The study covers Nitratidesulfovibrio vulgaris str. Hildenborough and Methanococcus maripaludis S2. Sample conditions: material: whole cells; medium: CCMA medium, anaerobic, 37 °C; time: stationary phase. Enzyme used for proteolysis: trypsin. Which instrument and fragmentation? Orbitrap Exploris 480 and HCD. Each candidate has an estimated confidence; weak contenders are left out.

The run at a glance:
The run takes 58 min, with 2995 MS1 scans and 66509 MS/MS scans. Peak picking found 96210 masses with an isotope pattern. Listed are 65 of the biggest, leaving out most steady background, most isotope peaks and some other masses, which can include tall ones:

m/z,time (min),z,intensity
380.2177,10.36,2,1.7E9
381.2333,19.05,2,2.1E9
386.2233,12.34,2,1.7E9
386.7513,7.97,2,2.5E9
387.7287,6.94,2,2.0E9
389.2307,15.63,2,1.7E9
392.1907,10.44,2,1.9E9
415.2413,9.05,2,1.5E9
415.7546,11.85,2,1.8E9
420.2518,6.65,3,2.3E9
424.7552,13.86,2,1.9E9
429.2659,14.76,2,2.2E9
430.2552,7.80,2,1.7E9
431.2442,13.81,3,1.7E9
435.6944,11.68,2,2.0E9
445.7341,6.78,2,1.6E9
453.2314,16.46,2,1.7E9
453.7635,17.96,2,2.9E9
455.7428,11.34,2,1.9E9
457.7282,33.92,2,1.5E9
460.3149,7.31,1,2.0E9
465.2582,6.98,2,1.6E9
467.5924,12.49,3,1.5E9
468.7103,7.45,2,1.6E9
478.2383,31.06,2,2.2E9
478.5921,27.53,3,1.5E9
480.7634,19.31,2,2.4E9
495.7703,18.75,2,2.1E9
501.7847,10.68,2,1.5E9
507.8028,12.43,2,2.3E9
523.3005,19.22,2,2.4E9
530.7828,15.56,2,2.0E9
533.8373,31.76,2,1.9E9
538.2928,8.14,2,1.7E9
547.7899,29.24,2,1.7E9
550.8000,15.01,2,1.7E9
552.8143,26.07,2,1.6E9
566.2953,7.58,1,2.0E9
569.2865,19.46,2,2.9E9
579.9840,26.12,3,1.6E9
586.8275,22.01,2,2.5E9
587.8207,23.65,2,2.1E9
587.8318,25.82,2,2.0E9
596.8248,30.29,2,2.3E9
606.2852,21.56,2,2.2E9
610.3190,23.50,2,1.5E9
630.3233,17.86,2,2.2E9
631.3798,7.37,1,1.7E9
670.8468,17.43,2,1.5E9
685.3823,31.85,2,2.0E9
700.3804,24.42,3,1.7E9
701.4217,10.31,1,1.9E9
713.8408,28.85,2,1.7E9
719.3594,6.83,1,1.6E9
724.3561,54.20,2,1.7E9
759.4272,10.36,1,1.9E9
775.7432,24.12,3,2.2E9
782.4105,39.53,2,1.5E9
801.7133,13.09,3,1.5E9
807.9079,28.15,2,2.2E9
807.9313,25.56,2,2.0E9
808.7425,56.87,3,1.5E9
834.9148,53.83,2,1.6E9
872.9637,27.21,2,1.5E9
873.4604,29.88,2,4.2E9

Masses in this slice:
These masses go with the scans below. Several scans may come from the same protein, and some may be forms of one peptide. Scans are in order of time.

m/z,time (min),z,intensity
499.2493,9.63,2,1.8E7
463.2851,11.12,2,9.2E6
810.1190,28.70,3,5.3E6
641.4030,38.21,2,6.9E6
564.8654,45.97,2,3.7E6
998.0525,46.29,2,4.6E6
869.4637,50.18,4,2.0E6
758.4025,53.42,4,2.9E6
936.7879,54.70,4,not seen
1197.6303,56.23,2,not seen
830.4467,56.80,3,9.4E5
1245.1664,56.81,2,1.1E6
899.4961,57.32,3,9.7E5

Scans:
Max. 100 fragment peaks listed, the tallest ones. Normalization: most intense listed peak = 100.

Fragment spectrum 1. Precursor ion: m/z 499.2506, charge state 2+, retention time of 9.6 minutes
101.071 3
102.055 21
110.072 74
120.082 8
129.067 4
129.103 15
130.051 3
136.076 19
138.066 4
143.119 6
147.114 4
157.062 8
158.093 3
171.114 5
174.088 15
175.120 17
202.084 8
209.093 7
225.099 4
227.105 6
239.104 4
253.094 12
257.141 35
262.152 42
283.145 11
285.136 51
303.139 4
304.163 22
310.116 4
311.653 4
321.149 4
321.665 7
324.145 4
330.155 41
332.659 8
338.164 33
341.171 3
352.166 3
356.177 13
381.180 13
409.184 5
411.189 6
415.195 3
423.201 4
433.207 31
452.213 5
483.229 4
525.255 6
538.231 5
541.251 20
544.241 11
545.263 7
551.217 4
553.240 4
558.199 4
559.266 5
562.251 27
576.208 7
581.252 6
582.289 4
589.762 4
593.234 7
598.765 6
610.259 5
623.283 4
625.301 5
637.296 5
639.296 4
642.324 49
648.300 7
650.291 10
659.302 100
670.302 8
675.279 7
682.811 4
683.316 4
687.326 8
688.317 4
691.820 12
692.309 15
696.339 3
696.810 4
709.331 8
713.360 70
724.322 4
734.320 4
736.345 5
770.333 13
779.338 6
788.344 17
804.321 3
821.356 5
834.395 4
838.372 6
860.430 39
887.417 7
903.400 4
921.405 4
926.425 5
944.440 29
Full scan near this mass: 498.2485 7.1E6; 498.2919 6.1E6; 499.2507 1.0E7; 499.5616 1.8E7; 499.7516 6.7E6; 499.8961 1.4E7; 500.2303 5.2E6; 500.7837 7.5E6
Sequence: HFAPPADSR [0.99]
Source protein: Acetyl-coenzyme A synthetase (acsA, Q726Y7, Nitratidesulfovibrio vulgaris)
Marked peaks:
mz,ion
110.072,imm(H)
713.360,y7
285.136,b2
642.324,y6
262.152,y2
860.430,y8
257.141,a2
338.164,b3-H2O
175.120,y1
381.180,internal-PPAD
356.177,b3
120.082,imm(F)
321.665,y6++
736.345,b7
625.301,y6-NH3
696.339,y7-NH3
158.093,y1-NH3
Probable second peptide in the scan: NSVDHGVEPEEER, charge 3, m/z 499.56; its peaks: b2 202.084, y2 304.163, y3 433.207, b5 553.240, y4 562.251, b6 610.259, y5 659.302, b7 709.331, y6 788.344, b8 838.372, y7 887.417, y8 944.440

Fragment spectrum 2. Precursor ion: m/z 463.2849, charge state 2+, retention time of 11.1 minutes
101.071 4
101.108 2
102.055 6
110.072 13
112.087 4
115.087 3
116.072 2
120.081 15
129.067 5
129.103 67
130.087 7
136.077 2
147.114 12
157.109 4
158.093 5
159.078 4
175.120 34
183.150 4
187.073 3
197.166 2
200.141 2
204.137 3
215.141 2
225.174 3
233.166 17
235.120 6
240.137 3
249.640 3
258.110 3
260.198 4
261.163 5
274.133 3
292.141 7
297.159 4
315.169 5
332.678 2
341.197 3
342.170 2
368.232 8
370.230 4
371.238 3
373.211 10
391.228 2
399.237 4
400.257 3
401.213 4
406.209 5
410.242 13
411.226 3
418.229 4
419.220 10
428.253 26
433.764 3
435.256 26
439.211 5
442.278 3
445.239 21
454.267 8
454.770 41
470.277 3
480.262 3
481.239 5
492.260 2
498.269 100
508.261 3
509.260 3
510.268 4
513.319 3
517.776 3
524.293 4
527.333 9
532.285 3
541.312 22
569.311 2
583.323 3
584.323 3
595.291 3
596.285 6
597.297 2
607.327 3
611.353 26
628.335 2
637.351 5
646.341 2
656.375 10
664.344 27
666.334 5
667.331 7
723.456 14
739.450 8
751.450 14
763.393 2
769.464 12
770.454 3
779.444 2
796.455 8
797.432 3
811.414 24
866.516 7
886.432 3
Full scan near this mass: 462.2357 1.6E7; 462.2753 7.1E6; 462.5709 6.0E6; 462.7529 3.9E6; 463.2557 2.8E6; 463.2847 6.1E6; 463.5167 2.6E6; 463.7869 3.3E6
Sequence: RLEAAPLR [0.99]
Source protein: histidine kinase (DVU_2412, Q729D9, Nitratidesulfovibrio vulgaris)
Marked peaks:
mz,ion
454.770,prec-NH3++
175.120,y1
541.312,b5
751.450,b7
723.456,a7
769.464,y7
656.375,y6
527.333,y5
368.232,y3-NH3
102.055,imm(E)
158.093,y1-NH3
157.109,y1-H2O
399.237,b3
112.087,imm(R-NH3)
442.278,a4
513.319,a5
470.277,b4
371.238,a3

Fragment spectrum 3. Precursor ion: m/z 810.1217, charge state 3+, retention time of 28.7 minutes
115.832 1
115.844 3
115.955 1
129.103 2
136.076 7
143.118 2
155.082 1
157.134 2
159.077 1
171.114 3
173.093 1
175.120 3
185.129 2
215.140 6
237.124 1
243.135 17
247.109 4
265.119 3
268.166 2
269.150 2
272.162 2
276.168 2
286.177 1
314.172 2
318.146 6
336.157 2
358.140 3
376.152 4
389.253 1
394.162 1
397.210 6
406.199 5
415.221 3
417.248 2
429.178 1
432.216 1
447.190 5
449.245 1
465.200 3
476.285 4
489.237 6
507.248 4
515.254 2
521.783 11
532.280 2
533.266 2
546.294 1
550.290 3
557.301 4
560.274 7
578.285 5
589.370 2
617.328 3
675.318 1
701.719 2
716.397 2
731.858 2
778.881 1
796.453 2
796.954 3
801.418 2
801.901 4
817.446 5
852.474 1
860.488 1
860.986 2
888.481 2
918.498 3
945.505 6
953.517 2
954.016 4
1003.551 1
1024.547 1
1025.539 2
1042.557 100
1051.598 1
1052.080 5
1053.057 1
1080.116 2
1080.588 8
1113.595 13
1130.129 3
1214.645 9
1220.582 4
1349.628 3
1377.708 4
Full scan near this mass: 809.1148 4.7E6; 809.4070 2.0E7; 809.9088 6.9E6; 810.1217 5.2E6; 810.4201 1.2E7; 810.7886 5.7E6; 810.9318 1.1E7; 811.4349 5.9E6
Sequence: AVVGPVADQPLPERDVLQAQGIR [0.75]
Source protein: histidine kinase (DVU_2412, Q729D9, Nitratidesulfovibrio vulgaris), if the peptide is right
Marked peaks:
mz,ion
1042.557,b20++
175.120,y1
171.114,b2
143.118,a2
268.166,internal-PVA
796.453,y14++
953.517,y17++
860.488,y15++
Probable second peptide in the scan: LEYTAPGATVAELER, charge 2, m/z 810.42; its peaks: b2 243.135, b3 406.199, y3 417.248, b4 507.248, y4 546.294, b5 578.285, y5 617.328, y6 716.397, y7 817.446, y8 888.481, y9 945.505, y11 1113.595, y12 1214.645, y13 1377.708

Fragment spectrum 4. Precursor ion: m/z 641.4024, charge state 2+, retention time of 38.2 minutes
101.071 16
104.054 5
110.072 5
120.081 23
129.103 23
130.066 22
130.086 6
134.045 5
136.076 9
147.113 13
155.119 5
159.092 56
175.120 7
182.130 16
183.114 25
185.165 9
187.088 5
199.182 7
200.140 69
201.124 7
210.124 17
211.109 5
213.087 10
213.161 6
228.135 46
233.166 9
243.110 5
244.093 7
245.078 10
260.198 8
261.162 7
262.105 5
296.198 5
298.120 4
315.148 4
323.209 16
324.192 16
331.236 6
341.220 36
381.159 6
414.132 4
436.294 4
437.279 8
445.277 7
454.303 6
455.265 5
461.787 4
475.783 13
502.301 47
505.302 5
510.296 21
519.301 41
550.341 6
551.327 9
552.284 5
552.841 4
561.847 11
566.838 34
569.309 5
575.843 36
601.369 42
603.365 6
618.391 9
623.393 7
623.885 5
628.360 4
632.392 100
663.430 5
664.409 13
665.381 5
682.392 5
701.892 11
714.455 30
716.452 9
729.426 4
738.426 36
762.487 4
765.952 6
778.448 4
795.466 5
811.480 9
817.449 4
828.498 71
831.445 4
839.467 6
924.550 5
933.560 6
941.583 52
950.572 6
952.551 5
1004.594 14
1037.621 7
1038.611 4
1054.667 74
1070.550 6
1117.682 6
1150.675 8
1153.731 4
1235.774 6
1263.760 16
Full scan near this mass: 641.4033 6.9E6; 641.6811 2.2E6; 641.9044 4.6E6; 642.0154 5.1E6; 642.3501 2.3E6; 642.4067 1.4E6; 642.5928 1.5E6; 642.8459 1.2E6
Sequence: QVLLNLVGNALK [0.99]
Source protein: histidine kinase (DVU_2412, Q729D9, Nitratidesulfovibrio vulgaris)
Marked peaks:
mz,ion
632.392,prec-H2O++
1054.667,y10
828.498,y8
200.140,a2
941.583,y9
502.301,y5
228.135,b2
601.369,y6
341.220,b3
714.455,y7
129.103,y1-H2O
210.124,b2-H2O
101.071,a1
324.192,b3-NH3
323.209,b3-H2O
1004.594,b10-H2O
664.409,b6-NH3
147.113,y1
185.165,internal-VL-CO
551.327,b5-NH3
437.279,b4-NH3
260.198,y2
445.277,y4
454.303,b4
933.560,b9-H2O
130.086,y1-NH3
331.236,y3
213.161,internal-VL
1117.682,b11-H2O
550.341,b5-H2O
211.109,b2-NH3
924.550,y9-NH3
243.110,internal-GNA
762.487,b7-H2O
1153.731,y11
436.294,b4-H2O
Probable second peptide in the scan: LFVSRLPHSLLPDWQD, charge 3, m/z 641.68; its peaks: y1 134.045, b2 261.162, y2 262.105, b5 603.365, b6 716.452, b10 1150.675, b11 1263.760

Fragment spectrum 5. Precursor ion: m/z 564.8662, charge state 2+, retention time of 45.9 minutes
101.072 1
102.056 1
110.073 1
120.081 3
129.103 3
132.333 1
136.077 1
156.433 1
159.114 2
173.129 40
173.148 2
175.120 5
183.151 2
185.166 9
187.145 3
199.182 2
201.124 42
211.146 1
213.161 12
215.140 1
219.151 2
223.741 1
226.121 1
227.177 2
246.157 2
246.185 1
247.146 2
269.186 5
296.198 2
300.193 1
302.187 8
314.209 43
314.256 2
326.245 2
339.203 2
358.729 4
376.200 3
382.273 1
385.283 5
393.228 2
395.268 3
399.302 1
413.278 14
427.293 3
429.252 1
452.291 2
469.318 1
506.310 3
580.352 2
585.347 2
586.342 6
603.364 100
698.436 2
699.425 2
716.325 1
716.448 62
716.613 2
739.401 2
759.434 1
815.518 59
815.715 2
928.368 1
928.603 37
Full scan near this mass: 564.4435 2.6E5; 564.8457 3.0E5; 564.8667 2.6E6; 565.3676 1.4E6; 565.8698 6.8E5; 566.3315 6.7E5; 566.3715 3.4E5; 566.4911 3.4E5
Sequence: SLLVLPIFAR [0.99]
Source protein: histidine kinase (DVU_2412, Q729D9, Nitratidesulfovibrio vulgaris)
Marked peaks:
mz,ion
603.364,y5
716.448,y6
815.518,y7
314.209,b3
201.124,b2
173.129,a2
928.603,y8
413.278,b4
213.161,internal-LV
185.166,internal-LV-CO
302.187,y5++
586.342,y5-NH3
175.120,y1
385.283,a4
358.729,y6++
120.081,imm(F)
376.200,y3-NH3
395.268,b4-H2O
506.310,y4
326.245,internal-LLV
296.198,b3-H2O
199.182,internal-LL-CO
393.228,y3
246.157,y2
699.425,y6-NH3
227.177,internal-LL
183.151,internal-LP-CO
211.146,internal-LP
429.252,internal-PIFA

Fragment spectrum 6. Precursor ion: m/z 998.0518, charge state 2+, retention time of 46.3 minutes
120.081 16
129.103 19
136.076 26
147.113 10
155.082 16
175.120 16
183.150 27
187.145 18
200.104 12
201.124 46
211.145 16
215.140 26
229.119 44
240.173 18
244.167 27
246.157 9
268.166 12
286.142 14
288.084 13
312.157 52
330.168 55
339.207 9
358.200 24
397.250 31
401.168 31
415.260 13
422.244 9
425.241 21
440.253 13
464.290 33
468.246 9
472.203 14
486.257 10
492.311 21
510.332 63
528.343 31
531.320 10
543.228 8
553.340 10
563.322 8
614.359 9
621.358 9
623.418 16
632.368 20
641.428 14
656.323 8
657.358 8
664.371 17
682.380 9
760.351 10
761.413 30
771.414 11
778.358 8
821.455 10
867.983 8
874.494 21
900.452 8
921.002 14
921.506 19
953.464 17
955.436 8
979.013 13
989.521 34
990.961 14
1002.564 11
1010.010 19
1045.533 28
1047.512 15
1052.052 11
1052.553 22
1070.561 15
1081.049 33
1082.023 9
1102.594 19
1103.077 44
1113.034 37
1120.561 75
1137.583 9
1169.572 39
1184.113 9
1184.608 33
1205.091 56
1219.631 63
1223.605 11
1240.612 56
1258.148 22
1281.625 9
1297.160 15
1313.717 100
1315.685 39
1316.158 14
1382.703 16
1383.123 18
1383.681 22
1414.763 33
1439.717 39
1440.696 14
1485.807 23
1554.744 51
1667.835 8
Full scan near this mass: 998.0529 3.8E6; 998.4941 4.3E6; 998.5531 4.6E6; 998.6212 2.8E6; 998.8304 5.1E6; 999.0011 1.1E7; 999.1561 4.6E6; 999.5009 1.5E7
Sequence: EIGPIATPDVLQFAEGLPK [0.90]
Source protein: Acetyl-coenzyme A synthetase (acsA, Q726Y7, Nitratidesulfovibrio vulgaris)
Marked peaks:
mz,ion
1313.717,y12
1414.763,y13
397.250,y4-NH3
761.413,y7
244.167,y2
215.140,a2
1485.807,y14
129.103,y1-H2O
664.371,b7-H2O
120.081,imm(F)
1002.564,y9
147.113,y1
614.359,y6
682.380,b7
563.322,b6-H2O
867.983,y17-H2O++
657.358,y12++
Probable second peptide in the scan: DITIDGYVMDIETGDLVK, charge 2, m/z 999.00; its peaks: b2 229.119, b3 330.168, y5 531.320, y6 632.368, y8 874.494, y9 989.521, y10 1120.561, y11 1219.631, y12 1382.703, y13 1439.717, y14 1554.744, y15 1667.835

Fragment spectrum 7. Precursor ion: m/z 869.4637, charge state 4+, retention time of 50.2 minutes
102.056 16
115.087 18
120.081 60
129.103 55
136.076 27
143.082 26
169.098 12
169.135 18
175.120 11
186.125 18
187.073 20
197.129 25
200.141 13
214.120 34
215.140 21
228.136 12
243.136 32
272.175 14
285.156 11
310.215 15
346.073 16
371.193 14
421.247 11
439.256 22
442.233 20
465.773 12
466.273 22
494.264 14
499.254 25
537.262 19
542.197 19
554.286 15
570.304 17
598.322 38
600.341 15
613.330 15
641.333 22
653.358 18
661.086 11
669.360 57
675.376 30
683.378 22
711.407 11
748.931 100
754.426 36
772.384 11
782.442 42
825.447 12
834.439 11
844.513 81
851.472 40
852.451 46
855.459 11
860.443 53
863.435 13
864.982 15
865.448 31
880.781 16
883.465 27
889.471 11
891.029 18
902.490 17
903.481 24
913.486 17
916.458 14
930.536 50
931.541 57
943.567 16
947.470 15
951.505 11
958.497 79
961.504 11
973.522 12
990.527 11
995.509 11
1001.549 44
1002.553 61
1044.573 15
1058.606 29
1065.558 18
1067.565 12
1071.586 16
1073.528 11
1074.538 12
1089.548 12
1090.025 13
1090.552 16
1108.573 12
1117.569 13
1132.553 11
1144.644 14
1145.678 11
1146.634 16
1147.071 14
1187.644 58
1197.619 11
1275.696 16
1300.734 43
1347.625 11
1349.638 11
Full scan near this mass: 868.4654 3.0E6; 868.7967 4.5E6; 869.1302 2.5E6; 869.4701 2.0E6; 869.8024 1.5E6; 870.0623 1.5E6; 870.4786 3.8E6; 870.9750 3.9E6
Sequence: none found
A peptide near this m/z would explain some peaks: ELPVIEDVPALVAFAR, charge 2, m/z 870.00; its peaks: y1 175.120, b2 243.136, b4 439.256, y9 943.567, y10 1058.606, y11 1187.644, y12 1300.734

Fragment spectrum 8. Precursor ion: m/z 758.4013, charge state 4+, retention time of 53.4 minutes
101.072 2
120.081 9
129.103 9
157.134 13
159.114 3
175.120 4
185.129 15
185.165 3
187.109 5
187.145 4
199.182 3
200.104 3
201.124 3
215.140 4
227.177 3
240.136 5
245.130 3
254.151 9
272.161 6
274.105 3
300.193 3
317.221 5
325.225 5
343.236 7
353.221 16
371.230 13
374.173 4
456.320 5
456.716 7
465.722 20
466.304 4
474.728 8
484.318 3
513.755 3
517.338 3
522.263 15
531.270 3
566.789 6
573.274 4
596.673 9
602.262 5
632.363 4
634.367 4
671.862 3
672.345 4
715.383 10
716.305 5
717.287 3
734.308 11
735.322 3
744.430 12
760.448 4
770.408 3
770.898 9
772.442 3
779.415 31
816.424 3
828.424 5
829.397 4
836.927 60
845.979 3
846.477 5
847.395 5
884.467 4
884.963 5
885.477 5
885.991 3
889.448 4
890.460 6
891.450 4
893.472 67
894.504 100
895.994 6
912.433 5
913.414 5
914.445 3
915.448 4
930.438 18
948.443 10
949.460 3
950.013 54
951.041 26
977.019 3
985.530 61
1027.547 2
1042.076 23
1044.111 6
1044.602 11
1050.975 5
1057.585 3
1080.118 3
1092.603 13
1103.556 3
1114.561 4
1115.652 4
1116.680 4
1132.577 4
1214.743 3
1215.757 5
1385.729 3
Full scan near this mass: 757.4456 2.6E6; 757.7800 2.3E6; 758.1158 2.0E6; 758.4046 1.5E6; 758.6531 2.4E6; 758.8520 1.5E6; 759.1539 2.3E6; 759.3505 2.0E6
Sequence: QASFNADLTLALLDQSQELLDYLHRR [0.99]
Source protein: FlgN family protein (DVU_0518, Q72EQ1, Nitratidesulfovibrio vulgaris)
Marked peaks:
mz,ion
893.472,y14++
985.530,y16++
836.927,y13++
950.013,y15++
779.415,y12++
1042.076,y17++
930.438,b9-H2O
185.129,internal-LA
1092.603,y18++
157.134,internal-LA-CO
744.430,y5
734.308,b7
715.383,y11++
948.443,b9
120.081,imm(F)
770.898,y12-NH3++
602.262,b6-NH3
884.963,y14-NH3++
847.395,b8
716.305,b7-H2O
175.120,y1
1132.577,b11
829.397,b8-H2O
884.467,y14-H2O++
215.140,internal-LT
187.145,internal-LT-CO
1114.561,b11-H2O
200.104,b2
227.177,internal-LL
199.182,internal-LL-CO
671.862,y10++
770.408,y12-H2O++
977.019,y16-NH3++
717.287,b7-NH3
101.072,a1

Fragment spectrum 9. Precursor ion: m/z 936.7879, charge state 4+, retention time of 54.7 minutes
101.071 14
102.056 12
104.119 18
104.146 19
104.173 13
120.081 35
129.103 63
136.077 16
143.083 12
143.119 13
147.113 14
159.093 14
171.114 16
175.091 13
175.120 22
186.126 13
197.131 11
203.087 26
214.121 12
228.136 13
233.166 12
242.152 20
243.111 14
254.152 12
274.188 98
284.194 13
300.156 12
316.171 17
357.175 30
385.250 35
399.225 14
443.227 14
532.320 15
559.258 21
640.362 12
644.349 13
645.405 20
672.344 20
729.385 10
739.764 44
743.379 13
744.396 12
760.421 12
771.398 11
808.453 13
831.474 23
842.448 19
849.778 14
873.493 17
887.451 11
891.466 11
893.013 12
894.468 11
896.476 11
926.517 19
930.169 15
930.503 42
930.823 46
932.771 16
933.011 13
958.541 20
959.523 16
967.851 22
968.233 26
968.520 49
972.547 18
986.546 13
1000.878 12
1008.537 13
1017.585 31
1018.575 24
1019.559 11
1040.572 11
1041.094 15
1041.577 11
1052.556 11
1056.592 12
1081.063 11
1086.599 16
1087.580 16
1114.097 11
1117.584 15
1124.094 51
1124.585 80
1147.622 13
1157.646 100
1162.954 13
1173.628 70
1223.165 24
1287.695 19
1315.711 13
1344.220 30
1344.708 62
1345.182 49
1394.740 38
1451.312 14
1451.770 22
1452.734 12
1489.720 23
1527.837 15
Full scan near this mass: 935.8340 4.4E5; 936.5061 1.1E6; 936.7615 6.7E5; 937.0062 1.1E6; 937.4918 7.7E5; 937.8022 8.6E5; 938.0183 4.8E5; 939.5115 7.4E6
Sequence: no peptide assigned

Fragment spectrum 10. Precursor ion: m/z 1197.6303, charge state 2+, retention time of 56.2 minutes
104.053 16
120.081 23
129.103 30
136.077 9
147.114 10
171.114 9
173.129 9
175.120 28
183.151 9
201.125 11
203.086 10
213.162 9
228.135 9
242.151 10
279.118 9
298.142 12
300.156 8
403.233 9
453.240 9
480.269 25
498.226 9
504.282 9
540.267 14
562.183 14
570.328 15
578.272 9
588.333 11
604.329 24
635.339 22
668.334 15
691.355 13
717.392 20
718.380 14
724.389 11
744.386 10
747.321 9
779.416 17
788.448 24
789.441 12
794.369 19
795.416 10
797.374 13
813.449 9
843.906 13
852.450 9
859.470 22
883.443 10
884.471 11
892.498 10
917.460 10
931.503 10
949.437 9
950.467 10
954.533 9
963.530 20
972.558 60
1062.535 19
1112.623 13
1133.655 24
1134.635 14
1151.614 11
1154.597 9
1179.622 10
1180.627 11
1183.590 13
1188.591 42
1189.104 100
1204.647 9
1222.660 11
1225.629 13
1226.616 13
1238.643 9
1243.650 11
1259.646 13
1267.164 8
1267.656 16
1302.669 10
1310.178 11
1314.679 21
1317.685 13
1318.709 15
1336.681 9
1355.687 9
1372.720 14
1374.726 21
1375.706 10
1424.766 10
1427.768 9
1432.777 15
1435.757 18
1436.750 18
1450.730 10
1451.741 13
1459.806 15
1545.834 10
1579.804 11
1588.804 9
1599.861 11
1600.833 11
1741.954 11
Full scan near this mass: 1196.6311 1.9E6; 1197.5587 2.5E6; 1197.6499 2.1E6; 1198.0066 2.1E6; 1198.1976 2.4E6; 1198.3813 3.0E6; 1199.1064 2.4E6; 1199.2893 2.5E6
Sequence: (-17.03)-QILDSIAAGAVLENVETVYLHR [0.90]
Source protein: histidine kinase (DVU_2412, Q729D9, Nitratidesulfovibrio vulgaris)
Marked peaks:
mz,ion
1189.104,prec-NH3++
175.120,y1
788.448,y6
635.339,b6-H2O
1459.806,b15-H2O
540.267,b5
1372.720,y11
1259.646,y10
1741.954,y16
724.389,b7
1599.861,y14
588.333,y4
795.416,b8
852.450,b9
453.240,b4
136.077,imm(Y)
1588.804,b16-H2O
228.135,internal-GAV
1355.687,y11-NH3

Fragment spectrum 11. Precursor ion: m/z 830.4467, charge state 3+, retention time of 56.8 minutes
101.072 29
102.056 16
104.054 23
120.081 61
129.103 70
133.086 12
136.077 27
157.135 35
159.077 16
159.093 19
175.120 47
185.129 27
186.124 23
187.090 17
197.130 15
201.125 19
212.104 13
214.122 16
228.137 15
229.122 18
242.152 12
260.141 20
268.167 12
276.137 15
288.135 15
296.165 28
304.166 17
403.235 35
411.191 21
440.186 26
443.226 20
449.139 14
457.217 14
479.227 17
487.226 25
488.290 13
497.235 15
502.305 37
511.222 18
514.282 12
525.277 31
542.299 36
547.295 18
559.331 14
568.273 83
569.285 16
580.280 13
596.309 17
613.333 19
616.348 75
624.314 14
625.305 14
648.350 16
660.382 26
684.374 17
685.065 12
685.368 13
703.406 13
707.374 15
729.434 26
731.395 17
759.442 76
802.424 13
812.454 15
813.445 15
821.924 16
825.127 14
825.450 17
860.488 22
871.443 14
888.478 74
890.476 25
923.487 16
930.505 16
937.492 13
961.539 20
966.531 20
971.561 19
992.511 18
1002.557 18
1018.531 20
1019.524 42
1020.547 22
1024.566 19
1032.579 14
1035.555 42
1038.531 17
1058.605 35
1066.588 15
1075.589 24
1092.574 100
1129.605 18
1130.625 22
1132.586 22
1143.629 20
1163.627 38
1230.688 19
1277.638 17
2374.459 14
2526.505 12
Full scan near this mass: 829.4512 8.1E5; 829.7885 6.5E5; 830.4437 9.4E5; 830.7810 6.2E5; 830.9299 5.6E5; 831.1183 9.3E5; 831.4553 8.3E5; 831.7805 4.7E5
Sequence: TWQGGDILFLQTASEILGAALER [0.99]
Source protein: histidine kinase (DVU_2412, Q729D9, Nitratidesulfovibrio vulgaris)
Marked peaks:
mz,ion
1092.574,y21-H2O++
616.348,y6
120.081,imm(F)
175.120,y1
542.299,y5-NH3
1058.605,y10
101.072,imm(Q)
729.434,y7
260.141,a2
1230.688,y12
971.561,y9
159.093,imm(W)
304.166,y2
102.056,imm(E)
288.135,b2
559.331,y5
871.443,b8
488.290,y4
242.152,internal-LGA
Probable second peptide in the scan: AIEEPLRQIASNAGFEGSIVVER, charge 3, m/z 829.12; its peaks: b2 185.129, y3 403.235, y4 502.305, y7 759.442, y9 1035.555, y11 1163.627

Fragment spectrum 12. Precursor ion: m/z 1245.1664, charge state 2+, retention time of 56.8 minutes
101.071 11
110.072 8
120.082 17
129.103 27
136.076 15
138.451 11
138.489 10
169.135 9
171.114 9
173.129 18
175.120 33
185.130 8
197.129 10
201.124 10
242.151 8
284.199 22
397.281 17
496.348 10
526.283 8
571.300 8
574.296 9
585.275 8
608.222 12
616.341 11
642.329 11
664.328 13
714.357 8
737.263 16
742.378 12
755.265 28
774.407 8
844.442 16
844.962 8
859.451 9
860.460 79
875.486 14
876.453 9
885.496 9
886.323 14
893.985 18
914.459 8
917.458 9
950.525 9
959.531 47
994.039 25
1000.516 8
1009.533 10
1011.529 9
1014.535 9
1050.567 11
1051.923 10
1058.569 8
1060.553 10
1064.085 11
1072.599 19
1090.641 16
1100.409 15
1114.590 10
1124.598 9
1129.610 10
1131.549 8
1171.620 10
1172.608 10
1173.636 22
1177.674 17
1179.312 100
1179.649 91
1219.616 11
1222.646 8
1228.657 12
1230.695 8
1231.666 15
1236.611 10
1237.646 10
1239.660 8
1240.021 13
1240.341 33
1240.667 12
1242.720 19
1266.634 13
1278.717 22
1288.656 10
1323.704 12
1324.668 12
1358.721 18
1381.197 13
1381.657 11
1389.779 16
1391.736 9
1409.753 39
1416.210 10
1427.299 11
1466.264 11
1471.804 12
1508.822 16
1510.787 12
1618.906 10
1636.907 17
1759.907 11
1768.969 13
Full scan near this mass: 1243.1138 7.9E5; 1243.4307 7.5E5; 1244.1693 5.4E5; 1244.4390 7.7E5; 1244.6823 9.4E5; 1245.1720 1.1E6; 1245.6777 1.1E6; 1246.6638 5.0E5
Sequence: TWQGGDILFLQTASEILGAALER [0.90]
Source protein: histidine kinase (DVU_2412, Q729D9, Nitratidesulfovibrio vulgaris)
Marked peaks:
mz,ion
175.120,y1
1358.721,y13
120.082,imm(F)
1471.804,y14
101.071,imm(Q)
616.341,y6
1618.906,y15
1129.610,y11
1058.569,y10

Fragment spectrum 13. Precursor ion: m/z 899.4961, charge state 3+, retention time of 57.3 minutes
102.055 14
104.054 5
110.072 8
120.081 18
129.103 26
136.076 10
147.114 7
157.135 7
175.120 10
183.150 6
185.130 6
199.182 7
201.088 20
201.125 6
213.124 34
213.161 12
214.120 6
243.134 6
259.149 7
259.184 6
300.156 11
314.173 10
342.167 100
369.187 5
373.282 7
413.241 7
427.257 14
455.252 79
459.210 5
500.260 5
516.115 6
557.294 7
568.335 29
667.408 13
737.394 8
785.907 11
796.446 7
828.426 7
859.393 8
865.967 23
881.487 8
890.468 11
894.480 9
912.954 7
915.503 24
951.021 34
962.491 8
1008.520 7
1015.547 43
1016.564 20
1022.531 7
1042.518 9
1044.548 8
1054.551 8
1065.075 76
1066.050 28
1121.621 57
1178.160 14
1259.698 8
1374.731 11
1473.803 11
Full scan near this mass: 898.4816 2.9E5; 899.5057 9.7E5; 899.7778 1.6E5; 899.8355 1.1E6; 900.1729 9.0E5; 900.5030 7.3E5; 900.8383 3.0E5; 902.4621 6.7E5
Sequence: unknown

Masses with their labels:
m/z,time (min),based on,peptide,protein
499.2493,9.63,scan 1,HFAPPADSR,acsA
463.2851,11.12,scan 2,RLEAAPLR,histidine kinase (Q729D9)
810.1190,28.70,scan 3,AVVGPVADQPLPERDVLQAQGIR (uncertain),"histidine kinase (Q729D9), if the peptide is right"
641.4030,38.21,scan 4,QVLLNLVGNALK,histidine kinase (Q729D9)
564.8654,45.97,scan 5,SLLVLPIFAR,histidine kinase (Q729D9)
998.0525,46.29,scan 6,EIGPIATPDVLQFAEGLPK,acsA
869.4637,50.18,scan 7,no label,-
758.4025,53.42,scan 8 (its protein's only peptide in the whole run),QASFNADLTLALLDQSQELLDYLHRR,FlgN family protein (Q72EQ1) (rests on one peptide)
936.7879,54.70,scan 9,no label,-
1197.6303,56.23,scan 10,(-17.03)-QILDSIAAGAVLENVETVYLHR,histidine kinase (Q729D9)
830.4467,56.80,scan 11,TWQGGDILFLQTASEILGAALER,histidine kinase (Q729D9)
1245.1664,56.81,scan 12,TWQGGDILFLQTASEILGAALER,histidine kinase (Q729D9)
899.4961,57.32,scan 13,no label,-

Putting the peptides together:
- Scans 1 and 6: 2 peptides of Acetyl-coenzyme A synthetase (acsA, Q726Y7, Nitratidesulfovibrio vulgaris). These scans cover residues 15-23 and 596-614 of its 661 residues.
- Scans 2, 4, 5, 10, 11 and 12: 5 peptides of histidine kinase (DVU_2412, Q729D9, Nitratidesulfovibrio vulgaris). These scans cover residues 259-280, 442-451, 468-490, 629-640 and 786-793 of its 1035 residues. Scan 3 may belong here too.